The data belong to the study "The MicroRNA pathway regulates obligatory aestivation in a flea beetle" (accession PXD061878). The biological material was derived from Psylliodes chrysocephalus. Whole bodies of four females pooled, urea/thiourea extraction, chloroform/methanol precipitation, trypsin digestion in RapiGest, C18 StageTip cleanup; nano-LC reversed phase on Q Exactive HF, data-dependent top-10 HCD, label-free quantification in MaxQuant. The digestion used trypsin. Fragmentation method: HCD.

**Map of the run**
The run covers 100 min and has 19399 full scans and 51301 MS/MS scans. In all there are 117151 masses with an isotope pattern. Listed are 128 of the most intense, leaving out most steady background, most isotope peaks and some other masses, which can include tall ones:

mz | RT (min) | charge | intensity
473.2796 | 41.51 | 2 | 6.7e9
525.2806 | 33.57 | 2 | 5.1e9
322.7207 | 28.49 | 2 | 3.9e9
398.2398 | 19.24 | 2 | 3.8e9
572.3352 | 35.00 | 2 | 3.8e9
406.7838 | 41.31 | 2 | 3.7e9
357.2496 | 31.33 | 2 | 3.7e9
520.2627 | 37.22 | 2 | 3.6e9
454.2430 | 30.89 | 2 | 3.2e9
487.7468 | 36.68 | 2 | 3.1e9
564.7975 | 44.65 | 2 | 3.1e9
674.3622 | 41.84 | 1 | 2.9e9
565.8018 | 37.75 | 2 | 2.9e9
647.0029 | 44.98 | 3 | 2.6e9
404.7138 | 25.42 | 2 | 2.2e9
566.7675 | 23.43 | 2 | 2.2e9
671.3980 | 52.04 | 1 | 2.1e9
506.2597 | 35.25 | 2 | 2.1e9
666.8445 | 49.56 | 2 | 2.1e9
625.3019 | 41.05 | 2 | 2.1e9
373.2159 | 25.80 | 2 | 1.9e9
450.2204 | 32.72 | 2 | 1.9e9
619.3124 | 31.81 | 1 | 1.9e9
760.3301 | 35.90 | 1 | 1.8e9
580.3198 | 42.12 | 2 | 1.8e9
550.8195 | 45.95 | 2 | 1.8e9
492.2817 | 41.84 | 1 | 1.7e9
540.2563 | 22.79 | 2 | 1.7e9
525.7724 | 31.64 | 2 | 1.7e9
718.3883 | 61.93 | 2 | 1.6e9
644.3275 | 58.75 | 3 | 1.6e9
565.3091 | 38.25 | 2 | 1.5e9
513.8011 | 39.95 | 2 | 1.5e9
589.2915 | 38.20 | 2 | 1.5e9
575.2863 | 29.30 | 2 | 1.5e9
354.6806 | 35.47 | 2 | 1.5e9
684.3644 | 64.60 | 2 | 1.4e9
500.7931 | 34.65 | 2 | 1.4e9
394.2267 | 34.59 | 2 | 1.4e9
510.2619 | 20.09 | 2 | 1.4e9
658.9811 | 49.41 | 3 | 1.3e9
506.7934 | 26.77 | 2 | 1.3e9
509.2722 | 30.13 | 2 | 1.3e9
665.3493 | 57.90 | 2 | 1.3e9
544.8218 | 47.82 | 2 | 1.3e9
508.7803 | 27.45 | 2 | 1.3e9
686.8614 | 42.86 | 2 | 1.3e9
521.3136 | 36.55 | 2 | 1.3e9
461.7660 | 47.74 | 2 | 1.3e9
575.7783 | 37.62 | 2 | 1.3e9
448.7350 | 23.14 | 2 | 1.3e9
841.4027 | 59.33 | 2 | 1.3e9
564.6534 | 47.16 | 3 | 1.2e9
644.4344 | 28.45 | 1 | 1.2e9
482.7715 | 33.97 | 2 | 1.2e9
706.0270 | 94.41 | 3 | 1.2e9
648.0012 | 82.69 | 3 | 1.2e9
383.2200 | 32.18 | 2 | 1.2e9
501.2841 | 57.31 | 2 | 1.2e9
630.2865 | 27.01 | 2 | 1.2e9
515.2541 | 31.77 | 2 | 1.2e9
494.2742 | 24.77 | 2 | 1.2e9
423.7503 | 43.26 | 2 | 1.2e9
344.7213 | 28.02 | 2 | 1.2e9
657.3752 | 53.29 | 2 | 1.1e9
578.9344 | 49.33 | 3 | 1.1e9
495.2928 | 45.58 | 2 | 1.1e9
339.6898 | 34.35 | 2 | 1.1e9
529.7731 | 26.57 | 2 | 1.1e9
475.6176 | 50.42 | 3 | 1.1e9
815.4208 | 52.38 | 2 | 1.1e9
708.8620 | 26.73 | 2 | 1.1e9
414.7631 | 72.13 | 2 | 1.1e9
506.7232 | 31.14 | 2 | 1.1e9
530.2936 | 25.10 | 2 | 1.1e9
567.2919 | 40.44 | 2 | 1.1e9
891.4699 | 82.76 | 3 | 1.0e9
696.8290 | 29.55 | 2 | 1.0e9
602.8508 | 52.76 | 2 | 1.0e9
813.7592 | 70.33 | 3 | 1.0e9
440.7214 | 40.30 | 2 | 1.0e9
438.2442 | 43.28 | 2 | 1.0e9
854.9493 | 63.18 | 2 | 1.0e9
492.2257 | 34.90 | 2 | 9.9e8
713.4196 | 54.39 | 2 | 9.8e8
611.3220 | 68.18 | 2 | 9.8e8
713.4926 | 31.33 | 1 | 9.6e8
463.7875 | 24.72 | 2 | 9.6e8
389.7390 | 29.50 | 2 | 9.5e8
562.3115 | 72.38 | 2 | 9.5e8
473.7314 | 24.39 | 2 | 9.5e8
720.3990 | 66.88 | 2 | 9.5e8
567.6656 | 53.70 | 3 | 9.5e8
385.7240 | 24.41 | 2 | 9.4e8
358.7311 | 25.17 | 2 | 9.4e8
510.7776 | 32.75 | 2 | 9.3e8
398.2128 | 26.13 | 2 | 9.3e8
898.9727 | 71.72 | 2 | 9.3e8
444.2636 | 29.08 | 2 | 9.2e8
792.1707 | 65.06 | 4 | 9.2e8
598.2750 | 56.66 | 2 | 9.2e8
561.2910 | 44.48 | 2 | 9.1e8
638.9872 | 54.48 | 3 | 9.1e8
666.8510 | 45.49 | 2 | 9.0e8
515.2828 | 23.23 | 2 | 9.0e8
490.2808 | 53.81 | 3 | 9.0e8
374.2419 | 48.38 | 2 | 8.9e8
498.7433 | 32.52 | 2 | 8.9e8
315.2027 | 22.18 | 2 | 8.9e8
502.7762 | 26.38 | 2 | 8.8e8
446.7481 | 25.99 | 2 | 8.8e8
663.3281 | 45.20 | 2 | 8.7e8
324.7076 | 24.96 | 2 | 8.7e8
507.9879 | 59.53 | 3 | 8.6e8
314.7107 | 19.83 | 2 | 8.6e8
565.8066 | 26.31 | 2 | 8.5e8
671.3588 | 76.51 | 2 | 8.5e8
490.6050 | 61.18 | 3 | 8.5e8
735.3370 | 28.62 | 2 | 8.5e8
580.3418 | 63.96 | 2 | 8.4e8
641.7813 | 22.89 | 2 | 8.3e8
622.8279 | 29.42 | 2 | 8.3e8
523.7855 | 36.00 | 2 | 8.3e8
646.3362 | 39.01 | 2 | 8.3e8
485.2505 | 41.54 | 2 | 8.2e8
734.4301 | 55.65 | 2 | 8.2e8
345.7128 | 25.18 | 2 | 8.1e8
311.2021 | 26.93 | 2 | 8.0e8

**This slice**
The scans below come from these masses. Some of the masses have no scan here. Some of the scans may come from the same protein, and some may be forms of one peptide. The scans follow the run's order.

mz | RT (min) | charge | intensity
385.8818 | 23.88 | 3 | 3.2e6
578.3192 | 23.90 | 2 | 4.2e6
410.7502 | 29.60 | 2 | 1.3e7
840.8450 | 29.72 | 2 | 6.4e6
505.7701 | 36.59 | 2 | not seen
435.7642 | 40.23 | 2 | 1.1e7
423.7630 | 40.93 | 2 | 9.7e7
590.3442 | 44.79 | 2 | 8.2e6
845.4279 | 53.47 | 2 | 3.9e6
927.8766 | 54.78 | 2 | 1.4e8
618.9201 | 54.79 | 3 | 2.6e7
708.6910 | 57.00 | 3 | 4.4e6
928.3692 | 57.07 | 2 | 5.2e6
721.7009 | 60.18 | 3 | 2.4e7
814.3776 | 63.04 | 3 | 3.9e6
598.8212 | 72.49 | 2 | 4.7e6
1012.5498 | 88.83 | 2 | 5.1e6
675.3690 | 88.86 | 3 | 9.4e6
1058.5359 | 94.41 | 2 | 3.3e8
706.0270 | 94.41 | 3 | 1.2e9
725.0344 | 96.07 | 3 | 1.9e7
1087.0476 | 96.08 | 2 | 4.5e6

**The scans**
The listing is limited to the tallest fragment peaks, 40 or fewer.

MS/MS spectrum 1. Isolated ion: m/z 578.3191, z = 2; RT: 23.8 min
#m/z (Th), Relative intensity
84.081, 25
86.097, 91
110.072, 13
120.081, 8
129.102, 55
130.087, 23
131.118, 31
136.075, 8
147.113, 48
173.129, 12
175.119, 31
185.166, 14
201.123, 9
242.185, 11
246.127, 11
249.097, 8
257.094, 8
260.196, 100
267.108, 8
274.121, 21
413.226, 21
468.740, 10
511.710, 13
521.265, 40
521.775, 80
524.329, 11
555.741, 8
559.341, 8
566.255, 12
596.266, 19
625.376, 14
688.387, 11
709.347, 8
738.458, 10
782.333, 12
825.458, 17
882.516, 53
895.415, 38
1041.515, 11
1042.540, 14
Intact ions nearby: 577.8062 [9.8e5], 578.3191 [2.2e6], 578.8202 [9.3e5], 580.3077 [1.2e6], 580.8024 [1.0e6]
Explained peaks: [(175.119, "y1"), (524.329, "y4"), (625.376, "y5"), (738.458, "y6"), (882.516, "y8"), (1042.540, "y9"), (521.775, "y9++"), (274.121, "b2"), (246.127, "a2"), (86.097, "imm(L/I)"), (110.072, "imm(H)")]
Sequence: LC[Carbamidomethyl]GSLTHVIR
Match confidence: 99%

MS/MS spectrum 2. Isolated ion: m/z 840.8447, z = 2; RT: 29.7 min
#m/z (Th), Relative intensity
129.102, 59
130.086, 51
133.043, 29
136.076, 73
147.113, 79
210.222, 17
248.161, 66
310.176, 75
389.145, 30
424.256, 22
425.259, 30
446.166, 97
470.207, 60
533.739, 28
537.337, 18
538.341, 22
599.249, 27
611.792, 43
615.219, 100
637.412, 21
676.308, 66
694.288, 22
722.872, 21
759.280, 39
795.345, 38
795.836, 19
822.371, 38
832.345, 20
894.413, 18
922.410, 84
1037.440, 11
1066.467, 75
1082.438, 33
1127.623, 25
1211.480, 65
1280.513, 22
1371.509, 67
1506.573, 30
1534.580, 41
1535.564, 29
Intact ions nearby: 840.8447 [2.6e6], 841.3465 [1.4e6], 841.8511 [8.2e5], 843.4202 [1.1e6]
Explained peaks: [(147.113, "y1"), (310.176, "y2"), (470.207, "y3"), (599.249, "y4"), (759.280, "y5"), (1066.467, "y8"), (533.739, "y8++"), (611.792, "y9++"), (676.308, "y10++"), (615.219, "b5"), (922.410, "b8"), (1082.438, "b9"), (1211.480, "b10"), (1371.509, "b11"), (1534.580, "b12"), (129.102, "y1-H2O"), (130.086, "y1-NH3"), (894.413, "a8"), (1506.573, "a12"), (133.043, "imm(C(cam))"), (136.076, "imm(Y)")]
Sequence: C[Pyro-carbamidomethyl]GEERPPIC[Carbamidomethyl]EC[Carbamidomethyl]YK
Match confidence: 70%

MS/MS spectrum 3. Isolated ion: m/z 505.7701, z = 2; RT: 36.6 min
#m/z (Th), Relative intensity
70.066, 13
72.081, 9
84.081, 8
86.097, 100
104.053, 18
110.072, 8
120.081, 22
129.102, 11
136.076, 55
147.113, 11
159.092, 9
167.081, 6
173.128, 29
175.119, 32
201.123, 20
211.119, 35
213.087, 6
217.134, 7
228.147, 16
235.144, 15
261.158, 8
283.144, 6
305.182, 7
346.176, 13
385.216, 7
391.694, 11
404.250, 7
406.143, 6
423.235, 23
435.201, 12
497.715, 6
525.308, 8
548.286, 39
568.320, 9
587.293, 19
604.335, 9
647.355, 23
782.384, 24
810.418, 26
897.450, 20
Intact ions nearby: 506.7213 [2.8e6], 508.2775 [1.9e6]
Explained peaks: [(175.119, "y1"), (435.201, "y3"), (548.286, "y4"), (647.355, "y5"), (810.418, "y6"), (897.450, "y7"), (201.123, "b2"), (346.176, "b3-H2O"), (173.128, "a2"), (72.081, "imm(V)"), (86.097, "imm(L/I)"), (104.053, "imm(M)"), (136.076, "imm(Y)")]
Sequence: LSYVLMER
Match confidence: 99%

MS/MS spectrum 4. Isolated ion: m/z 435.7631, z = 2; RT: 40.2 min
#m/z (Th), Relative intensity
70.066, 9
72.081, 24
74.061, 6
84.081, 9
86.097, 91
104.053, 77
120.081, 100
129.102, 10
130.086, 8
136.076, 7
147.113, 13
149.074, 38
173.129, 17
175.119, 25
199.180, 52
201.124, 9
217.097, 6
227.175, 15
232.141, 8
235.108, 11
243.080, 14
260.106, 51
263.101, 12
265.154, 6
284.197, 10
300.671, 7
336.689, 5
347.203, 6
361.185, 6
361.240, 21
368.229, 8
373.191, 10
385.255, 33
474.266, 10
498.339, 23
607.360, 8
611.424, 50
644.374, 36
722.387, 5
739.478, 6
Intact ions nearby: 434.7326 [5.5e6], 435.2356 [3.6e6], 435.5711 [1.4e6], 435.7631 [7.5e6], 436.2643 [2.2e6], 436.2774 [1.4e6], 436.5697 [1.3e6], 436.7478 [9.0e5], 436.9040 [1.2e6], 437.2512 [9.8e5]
Explained peaks: [(175.119, "y1"), (385.255, "y3"), (498.339, "y4"), (611.424, "y5"), (739.478, "y6"), (260.106, "b2"), (373.191, "b3"), (368.229, "y3-NH3"), (243.080, "b2-NH3"), (199.180, "internal II-CO"), (227.175, "internal II"), (70.066, "imm(P)"), (86.097, "imm(L/I)"), (104.053, "imm(M)")]
Sequence: MQIIPLR
Match confidence: 90%

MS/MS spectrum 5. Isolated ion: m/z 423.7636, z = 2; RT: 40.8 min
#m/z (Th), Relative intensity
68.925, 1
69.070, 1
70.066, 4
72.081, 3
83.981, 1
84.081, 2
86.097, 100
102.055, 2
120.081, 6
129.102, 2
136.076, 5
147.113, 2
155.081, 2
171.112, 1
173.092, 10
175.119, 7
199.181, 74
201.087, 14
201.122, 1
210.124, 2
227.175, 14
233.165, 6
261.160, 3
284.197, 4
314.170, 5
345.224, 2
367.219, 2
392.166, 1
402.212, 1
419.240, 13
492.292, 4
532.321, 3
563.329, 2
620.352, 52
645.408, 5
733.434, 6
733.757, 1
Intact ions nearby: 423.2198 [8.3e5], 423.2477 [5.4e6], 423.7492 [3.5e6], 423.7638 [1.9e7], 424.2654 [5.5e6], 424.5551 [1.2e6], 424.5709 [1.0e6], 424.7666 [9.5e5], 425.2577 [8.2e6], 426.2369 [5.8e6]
Explained peaks: [(175.119, "y1"), (345.224, "y3"), (492.292, "y4"), (563.329, "y5"), (620.352, "y6"), (733.434, "y7"), (367.219, "y7++"), (227.175, "b2"), (284.197, "b3"), (199.181, "a2"), (171.112, "internal IG"), (86.097, "imm(L/I)"), (120.081, "imm(F)")]
Sequence: IIGAFGLR
Match confidence: 99%

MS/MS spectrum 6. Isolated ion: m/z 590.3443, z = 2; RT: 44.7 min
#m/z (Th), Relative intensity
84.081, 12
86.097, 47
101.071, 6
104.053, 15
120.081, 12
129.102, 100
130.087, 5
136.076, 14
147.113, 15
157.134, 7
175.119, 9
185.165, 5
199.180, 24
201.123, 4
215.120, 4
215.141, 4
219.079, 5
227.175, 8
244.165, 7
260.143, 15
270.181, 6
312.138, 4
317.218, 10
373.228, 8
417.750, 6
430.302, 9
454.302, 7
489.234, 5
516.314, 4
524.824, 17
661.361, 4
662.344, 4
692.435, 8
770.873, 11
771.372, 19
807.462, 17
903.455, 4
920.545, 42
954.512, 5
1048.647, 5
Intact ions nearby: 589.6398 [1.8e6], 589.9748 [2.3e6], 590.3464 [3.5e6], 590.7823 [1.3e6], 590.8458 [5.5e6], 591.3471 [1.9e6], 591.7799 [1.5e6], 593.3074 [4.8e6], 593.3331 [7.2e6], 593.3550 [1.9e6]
Explained peaks: [(147.113, "y1"), (317.218, "y3"), (430.302, "y4"), (692.435, "y6"), (807.462, "y7"), (920.545, "y8"), (1048.647, "y9"), (524.824, "y9++"), (260.143, "b2"), (373.228, "b3"), (129.102, "y1-H2O"), (130.087, "y1-NH3"), (516.314, "y9-NH3++"), (270.181, "internal VLG"), (84.081, "imm(K-NH3)"), (86.097, "imm(L/I)"), (104.053, "imm(M)"), (136.076, "imm(Y)")]
Sequence: MKLDYVLGLK
Match confidence: 99%

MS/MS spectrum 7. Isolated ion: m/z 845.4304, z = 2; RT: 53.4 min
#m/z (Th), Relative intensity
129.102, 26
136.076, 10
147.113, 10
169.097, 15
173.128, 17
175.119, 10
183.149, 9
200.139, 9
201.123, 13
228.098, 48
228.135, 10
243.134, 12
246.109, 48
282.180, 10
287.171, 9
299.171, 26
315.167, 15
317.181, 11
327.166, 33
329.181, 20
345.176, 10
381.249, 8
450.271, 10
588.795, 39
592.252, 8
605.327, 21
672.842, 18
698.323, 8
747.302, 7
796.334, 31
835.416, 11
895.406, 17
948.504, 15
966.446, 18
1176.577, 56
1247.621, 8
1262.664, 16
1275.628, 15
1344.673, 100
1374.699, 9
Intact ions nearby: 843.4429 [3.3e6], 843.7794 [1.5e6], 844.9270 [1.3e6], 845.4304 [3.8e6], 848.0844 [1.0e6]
Explained peaks: [(175.119, "y1"), (592.252, "y5"), (796.334, "y7"), (895.406, "y8"), (966.446, "y9"), (1176.577, "y11"), (588.795, "y11++"), (1247.621, "y12"), (1344.673, "y13"), (672.842, "y13++"), (246.109, "b3"), (345.176, "b4"), (228.098, "b3-H2O"), (327.166, "b4-H2O"), (317.181, "a4"), (169.097, "internal PA"), (173.128, "internal TV-CO"), (201.123, "internal TV"), (228.135, "internal AVG"), (282.180, "internal APL"), (381.249, "internal PLAV"), (450.271, "internal PAPLA")]
Sequence: SGTVPAPLAVGFGEAC[Carbamidomethyl]R isolated at M+1
Match confidence: 99%

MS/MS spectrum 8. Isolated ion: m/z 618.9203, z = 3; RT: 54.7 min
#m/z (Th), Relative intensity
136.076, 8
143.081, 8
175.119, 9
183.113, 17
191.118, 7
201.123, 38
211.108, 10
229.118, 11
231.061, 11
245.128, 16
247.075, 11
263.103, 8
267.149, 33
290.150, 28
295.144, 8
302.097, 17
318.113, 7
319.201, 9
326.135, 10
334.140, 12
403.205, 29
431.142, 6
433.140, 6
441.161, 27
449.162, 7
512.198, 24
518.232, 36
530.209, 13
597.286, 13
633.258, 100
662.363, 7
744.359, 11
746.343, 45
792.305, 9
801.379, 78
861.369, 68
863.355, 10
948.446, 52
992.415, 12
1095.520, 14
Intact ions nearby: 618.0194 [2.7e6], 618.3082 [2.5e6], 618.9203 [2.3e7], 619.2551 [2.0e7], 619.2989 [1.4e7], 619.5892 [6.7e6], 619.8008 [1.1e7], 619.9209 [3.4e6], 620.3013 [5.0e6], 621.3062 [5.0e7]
Explained peaks: [(175.119, "y1"), (403.205, "y3"), (518.232, "y4"), (633.258, "y5"), (746.343, "y6"), (861.369, "y7"), (992.415, "y8"), (229.118, "b2"), (530.209, "b5"), (792.305, "b7"), (211.108, "b2-H2O"), (326.135, "b3-H2O"), (441.161, "b4-H2O"), (512.198, "b5-H2O"), (201.123, "a2"), (231.061, "internal DD"), (247.075, "internal MD"), (263.103, "internal FD"), (302.097, "internal DDA"), (318.113, "internal DAM"), (334.140, "internal DAF"), (433.140, "internal DAMD")]
Sequence: EVDDAFDAMDIDDNNR
Match confidence: 99%
Probably mixed in: AAFFGFYDTAK (2+), giving b2 143.081, b3 290.150, y3 319.201, y5 597.286, y6 744.359, y7 801.379, y8 948.446, y9 1095.520

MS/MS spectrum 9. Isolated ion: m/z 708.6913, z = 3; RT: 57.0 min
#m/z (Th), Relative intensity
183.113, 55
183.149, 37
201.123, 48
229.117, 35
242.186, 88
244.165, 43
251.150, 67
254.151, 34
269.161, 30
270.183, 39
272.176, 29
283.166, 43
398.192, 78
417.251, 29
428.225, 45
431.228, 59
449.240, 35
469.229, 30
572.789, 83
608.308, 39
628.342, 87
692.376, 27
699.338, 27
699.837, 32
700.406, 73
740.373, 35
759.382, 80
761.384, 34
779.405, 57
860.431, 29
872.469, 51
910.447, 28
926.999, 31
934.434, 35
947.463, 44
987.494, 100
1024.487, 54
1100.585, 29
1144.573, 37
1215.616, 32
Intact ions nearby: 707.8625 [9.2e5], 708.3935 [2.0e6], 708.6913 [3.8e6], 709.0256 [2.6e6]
Explained peaks: [(428.225, "y4"), (628.342, "y6"), (759.382, "y7"), (872.469, "y8"), (987.494, "y9"), (1100.585, "y10"), (251.150, "b2"), (692.376, "b6"), (779.405, "b7"), (910.447, "b8"), (1024.487, "b9")]
Sequence: IHLDVNSMNIDLMSISGHK
Match confidence: 99%

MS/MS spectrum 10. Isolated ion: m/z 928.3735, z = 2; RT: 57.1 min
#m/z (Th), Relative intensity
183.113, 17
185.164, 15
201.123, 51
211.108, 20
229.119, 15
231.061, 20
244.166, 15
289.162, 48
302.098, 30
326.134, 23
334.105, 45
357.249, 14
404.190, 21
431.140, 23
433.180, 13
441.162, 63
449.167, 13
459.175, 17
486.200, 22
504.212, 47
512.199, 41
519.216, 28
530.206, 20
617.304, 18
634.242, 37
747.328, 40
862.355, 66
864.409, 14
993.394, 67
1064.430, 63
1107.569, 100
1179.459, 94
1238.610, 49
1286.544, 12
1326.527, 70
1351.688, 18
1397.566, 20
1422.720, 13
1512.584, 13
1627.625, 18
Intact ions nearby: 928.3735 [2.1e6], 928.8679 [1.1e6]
Compared with scan 8, the neutral mass is about 0.99 Da heavier. The peaks in common include scan 8's b2 and b5. Moved by the same mass: scan 8's y3 to 404.190, y4 to 519.216, y5 to 634.242, y6 to 747.328, y7 to 862.355.
Explained peaks: [(289.162, "y2"), (404.190, "y3"), (519.216, "y4"), (634.242, "y5"), (747.328, "y6"), (862.355, "y7"), (993.394, "y8"), (1064.430, "y9"), (1179.459, "y10"), (1326.527, "y11"), (1397.566, "y12"), (1512.584, "y13"), (1627.625, "y14"), (229.119, "b2"), (459.175, "b4"), (530.206, "b5"), (211.108, "b2-H2O"), (326.134, "b3-H2O"), (441.162, "b4-H2O"), (512.199, "b5-H2O"), (201.123, "a2"), (231.061, "internal DD"), (302.098, "internal DDA"), (449.167, "internal DDAF")]
Sequence: EVDDAFDAMDIDDN[Deamidated]NR
Match confidence: 90%

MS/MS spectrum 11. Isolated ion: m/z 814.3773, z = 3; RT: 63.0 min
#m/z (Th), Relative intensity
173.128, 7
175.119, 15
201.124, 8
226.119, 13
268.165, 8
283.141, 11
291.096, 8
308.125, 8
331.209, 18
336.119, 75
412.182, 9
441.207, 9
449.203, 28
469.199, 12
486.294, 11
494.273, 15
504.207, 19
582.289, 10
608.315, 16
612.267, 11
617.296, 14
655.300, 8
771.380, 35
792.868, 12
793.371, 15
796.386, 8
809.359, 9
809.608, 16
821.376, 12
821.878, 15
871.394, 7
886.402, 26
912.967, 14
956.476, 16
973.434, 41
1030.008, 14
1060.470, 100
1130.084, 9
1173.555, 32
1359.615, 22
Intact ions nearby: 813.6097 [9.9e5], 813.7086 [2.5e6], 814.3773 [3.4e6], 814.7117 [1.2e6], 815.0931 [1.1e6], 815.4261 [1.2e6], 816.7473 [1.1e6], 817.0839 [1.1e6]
Explained peaks: no ion series assigned
Sequence: unknown

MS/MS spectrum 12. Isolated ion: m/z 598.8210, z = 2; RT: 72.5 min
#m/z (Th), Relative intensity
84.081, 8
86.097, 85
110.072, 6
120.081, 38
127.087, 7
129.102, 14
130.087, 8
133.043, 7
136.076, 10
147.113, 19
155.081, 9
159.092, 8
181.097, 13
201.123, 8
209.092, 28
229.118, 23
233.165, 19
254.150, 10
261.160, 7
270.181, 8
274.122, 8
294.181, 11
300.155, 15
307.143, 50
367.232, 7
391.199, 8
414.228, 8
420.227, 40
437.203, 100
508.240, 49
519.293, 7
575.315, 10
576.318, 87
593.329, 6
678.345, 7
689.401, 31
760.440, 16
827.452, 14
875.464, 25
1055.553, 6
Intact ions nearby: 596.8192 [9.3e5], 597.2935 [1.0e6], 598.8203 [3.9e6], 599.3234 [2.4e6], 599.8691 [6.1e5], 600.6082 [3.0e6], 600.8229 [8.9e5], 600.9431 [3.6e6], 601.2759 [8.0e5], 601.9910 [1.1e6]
Explained peaks: [(147.113, "y1"), (307.143, "y2"), (420.227, "y3"), (519.293, "y4"), (576.318, "y5"), (689.401, "y6"), (760.440, "y7"), (875.464, "y8"), (209.092, "b2"), (437.203, "b4"), (508.240, "b5"), (678.345, "b7"), (129.102, "y1-H2O"), (130.087, "y1-NH3"), (181.097, "a2"), (294.181, "a3"), (201.123, "internal ID-CO"), (229.118, "internal ID"), (270.181, "internal IGV"), (274.122, "internal LC[Carbamidomethyl]"), (300.155, "internal IDA"), (84.081, "imm(K-NH3)"), (86.097, "imm(L/I)"), (133.043, "imm(C(cam))")]
Sequence: [Gln->pyro-Glu]-QPIDAIGVLC[Carbamidomethyl]K
Match confidence: 99%

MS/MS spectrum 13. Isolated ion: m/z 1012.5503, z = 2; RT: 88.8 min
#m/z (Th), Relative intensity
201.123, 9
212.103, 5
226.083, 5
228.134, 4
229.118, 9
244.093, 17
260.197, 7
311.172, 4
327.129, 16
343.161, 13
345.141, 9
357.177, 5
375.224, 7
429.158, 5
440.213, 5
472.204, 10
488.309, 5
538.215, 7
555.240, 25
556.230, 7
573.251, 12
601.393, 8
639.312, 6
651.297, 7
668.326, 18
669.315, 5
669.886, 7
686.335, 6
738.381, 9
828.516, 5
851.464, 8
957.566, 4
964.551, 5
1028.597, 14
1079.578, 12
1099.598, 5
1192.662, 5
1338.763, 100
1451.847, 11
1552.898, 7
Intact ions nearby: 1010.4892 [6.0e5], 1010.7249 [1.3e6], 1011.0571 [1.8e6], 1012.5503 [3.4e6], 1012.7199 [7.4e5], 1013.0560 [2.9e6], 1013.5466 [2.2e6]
Explained peaks: [(260.197, "y2"), (375.224, "y3"), (488.309, "y4"), (601.393, "y5"), (828.516, "y7"), (957.566, "y8"), (1028.597, "y9"), (1338.763, "y12"), (669.886, "y12++"), (1451.847, "y13"), (1552.898, "y14"), (229.118, "b2"), (343.161, "b3"), (472.204, "b4"), (573.251, "b5"), (686.335, "b6"), (555.240, "b5-H2O"), (556.230, "b5-NH3"), (668.326, "b6-H2O"), (669.315, "b6-NH3"), (201.123, "a2"), (212.103, "internal PN"), (226.083, "internal NE-H2O"), (228.134, "internal LN"), (244.093, "internal NE"), (311.172, "internal PNV"), (327.129, "internal NET-H2O"), (345.141, "internal NET"), (357.177, "internal LNE"), (639.312, "internal PNVAEQ")]
Sequence: DLNETLPNVAEQVLLDLK
Match confidence: 99%

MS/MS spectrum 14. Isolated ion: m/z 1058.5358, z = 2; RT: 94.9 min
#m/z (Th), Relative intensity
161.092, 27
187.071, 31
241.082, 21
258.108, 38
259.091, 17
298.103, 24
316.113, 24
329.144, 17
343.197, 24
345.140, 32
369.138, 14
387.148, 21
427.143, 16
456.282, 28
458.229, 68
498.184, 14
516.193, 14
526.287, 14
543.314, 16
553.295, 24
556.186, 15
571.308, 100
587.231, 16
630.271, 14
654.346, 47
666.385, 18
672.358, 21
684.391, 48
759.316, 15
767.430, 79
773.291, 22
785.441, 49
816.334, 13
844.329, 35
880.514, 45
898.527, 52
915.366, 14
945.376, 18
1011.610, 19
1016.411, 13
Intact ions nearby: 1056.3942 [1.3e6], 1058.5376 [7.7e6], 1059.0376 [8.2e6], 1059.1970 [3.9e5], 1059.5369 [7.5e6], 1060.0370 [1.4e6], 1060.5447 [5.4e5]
Explained peaks: [(161.092, "y2"), (458.229, "b5"), (571.308, "b6"), (684.391, "b7"), (785.441, "b8"), (898.527, "b9"), (1011.610, "b10"), (329.144, "y4-H2O"), (587.231, "y6-H2O"), (844.329, "y8-H2O"), (915.366, "y9-H2O"), (553.295, "b6-H2O"), (666.385, "b7-H2O"), (767.430, "b8-H2O"), (880.514, "b9-H2O"), (543.314, "a6"), (187.071, "internal EG"), (241.082, "internal EE-H2O"), (258.108, "internal QE"), (259.091, "internal EE"), (298.103, "internal EEG-H2O"), (316.113, "internal EEG"), (343.197, "internal TGAL"), (345.140, "internal DTGA"), (369.138, "internal QEE-H2O"), (387.148, "internal QEE"), (516.193, "internal QEEE")]
Sequence: IDTGALITLLTAAQEEEGEAA
Match confidence: 90%

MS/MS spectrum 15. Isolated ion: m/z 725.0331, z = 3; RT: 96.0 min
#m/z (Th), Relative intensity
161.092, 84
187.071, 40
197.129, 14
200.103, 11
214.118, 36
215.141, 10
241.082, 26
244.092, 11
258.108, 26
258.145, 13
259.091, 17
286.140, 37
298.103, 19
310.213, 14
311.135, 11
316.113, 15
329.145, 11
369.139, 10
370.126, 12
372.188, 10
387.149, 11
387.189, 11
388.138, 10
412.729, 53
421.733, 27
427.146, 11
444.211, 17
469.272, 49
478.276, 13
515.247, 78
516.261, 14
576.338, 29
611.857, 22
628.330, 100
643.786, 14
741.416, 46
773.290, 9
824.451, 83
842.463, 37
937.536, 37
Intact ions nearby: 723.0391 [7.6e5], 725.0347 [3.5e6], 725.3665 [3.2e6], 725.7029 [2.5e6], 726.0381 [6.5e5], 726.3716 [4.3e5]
Explained peaks: [(161.092, "y2"), (286.140, "b2"), (387.189, "b3"), (444.211, "b4"), (515.247, "b5"), (628.330, "b6"), (741.416, "b7"), (842.463, "b8"), (329.145, "y4-H2O"), (824.451, "b8-H2O"), (937.536, "b9-H2O"), (258.145, "a2"), (187.071, "internal EG"), (197.129, "internal IT-H2O"), (200.103, "internal AQ"), (215.141, "internal IT"), (241.082, "internal EE-H2O"), (258.108, "internal QE"), (259.091, "internal EE"), (298.103, "internal EEG-H2O"), (316.113, "internal EEG"), (369.139, "internal QEE-H2O"), (370.126, "internal EEE-H2O"), (372.188, "internal TAAQ"), (387.149, "internal QEE"), (388.138, "internal EEE")]
Sequence: [Carbamidomethyl]-IDTGALITLLTAAQEEEGEAA
Match confidence: 40%

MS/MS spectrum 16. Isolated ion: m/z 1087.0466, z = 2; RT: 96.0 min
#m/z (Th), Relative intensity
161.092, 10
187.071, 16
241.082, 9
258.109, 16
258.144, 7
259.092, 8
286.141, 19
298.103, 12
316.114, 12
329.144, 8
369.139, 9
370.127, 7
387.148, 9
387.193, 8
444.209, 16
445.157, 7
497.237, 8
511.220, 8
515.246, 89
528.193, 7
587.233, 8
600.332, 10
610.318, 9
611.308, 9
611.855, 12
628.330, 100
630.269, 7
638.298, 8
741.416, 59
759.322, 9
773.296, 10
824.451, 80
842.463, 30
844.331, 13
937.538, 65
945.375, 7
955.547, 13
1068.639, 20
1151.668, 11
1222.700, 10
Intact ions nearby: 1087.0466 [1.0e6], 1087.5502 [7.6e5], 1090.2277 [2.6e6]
Compared with scan 14, the neutral mass is about 57.02 Da heavier. Recurring here: that scan's y2. Moved by the same mass: that scan's b5 to 515.246, b6 to 628.330, b7 to 741.416, b8 to 842.463, b9 to 955.547.
Explained peaks: [(161.092, "y2"), (286.141, "b2"), (444.209, "b4"), (515.246, "b5"), (628.330, "b6"), (741.416, "b7"), (842.463, "b8"), (955.547, "b9"), (1068.639, "b10"), (329.144, "y4-H2O"), (587.233, "y6-H2O"), (844.331, "y8-H2O"), (497.237, "b5-H2O"), (610.318, "b6-H2O"), (824.451, "b8-H2O"), (937.538, "b9-H2O"), (1151.668, "b11-H2O"), (1222.700, "b12-H2O"), (258.144, "a2"), (600.332, "a6"), (187.071, "internal EG"), (241.082, "internal EE-H2O"), (258.109, "internal QE"), (259.092, "internal EE"), (298.103, "internal EEG-H2O"), (316.114, "internal EEG"), (445.157, "internal EEEG")]
Sequence: [Carbamidomethyl]-IDTGALITLLTAAQEEEGEAA
Match confidence: 75%

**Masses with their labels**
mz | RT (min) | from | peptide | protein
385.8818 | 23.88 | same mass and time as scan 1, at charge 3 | LC[Carbamidomethyl]GSLTHVIR | cysteine desulfurase (A0A9P0D324)
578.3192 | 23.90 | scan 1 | LC[Carbamidomethyl]GSLTHVIR | cysteine desulfurase (A0A9P0D324)
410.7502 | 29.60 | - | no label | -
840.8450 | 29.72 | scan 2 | C[Pyro-carbamidomethyl]GEERPPIC[Carbamidomethyl]EC[Carbamidomethyl]YK (uncertain) | Uncharacterized protein (A0A9P0DAU8), if the peptide is right
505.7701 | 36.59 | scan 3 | LSYVLMER | Glutathione synthetase (A0A9P0D8A1)
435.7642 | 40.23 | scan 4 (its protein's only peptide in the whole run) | MQIIPLR | Guanine nucleotide-binding protein subunit beta-2 (A0A9P0GL81) (rests on one peptide)
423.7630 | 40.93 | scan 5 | IIGAFGLR | Small ribosomal subunit protein uS4 (A0A9P0CKH5)
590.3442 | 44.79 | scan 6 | MKLDYVLGLK | Small ribosomal subunit protein uS4 (A0A9P0CKH5)
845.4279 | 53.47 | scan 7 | SGTVPAPLAVGFGEAC[Carbamidomethyl]R isolated at M+1 | cysteine desulfurase (A0A9P0D324)
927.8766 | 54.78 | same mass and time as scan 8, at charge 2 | EVDDAFDAMDIDDNNR | EF-hand domain-containing protein (A0A9P0D530)
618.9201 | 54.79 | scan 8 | EVDDAFDAMDIDDNNR | EF-hand domain-containing protein (A0A9P0D530)
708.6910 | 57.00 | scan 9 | IHLDVNSMNIDLMSISGHK | cysteine desulfurase (A0A9P0D324)
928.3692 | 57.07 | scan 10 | EVDDAFDAMDIDDN[Deamidated]NR | EF-hand domain-containing protein (A0A9P0D530)
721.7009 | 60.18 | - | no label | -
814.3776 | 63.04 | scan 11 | no label | -
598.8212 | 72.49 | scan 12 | [Gln->pyro-Glu]-QPIDAIGVLC[Carbamidomethyl]K | cysteine desulfurase (A0A9P0D324)
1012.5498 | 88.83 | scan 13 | DLNETLPNVAEQVLLDLK | T-complex protein 11-like protein 1 (A0A9P0CZ73)
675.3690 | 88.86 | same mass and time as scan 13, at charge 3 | DLNETLPNVAEQVLLDLK | T-complex protein 11-like protein 1 (A0A9P0CZ73)
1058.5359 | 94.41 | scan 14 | IDTGALITLLTAAQEEEGEAA | EF-hand domain-containing protein (A0A9P0D530)
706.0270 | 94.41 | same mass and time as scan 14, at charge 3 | IDTGALITLLTAAQEEEGEAA | EF-hand domain-containing protein (A0A9P0D530)
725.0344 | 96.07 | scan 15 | [Carbamidomethyl]-IDTGALITLLTAAQEEEGEAA (only a guess) | EF-hand domain-containing protein (A0A9P0D530), if the peptide is right
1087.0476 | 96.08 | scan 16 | [Carbamidomethyl]-IDTGALITLLTAAQEEEGEAA (uncertain) | EF-hand domain-containing protein (A0A9P0D530), if the peptide is right

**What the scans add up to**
- Scans 1, 7, 9 and 12: 4 peptides of cysteine desulfurase (PSYICH_LOCUS13218, A0A9P0D324). These scans cover residues 202-212, 229-247, 282-298 and 322-331 of its 446 residues.
- Scans 5 and 6: 2 peptides of Small ribosomal subunit protein uS4 (PSYICH_LOCUS1926, A0A9P0CKH5). These scans cover residues 32-39 and 93-102 of its 193 residues.
- Scans 8, 10 and 14: 2 peptides of EF-hand domain-containing protein (PSYICH_LOCUS14767, A0A9P0D530). These scans cover residues 162-198 of its 198 residues. Scans 15 and 16 may belong here too.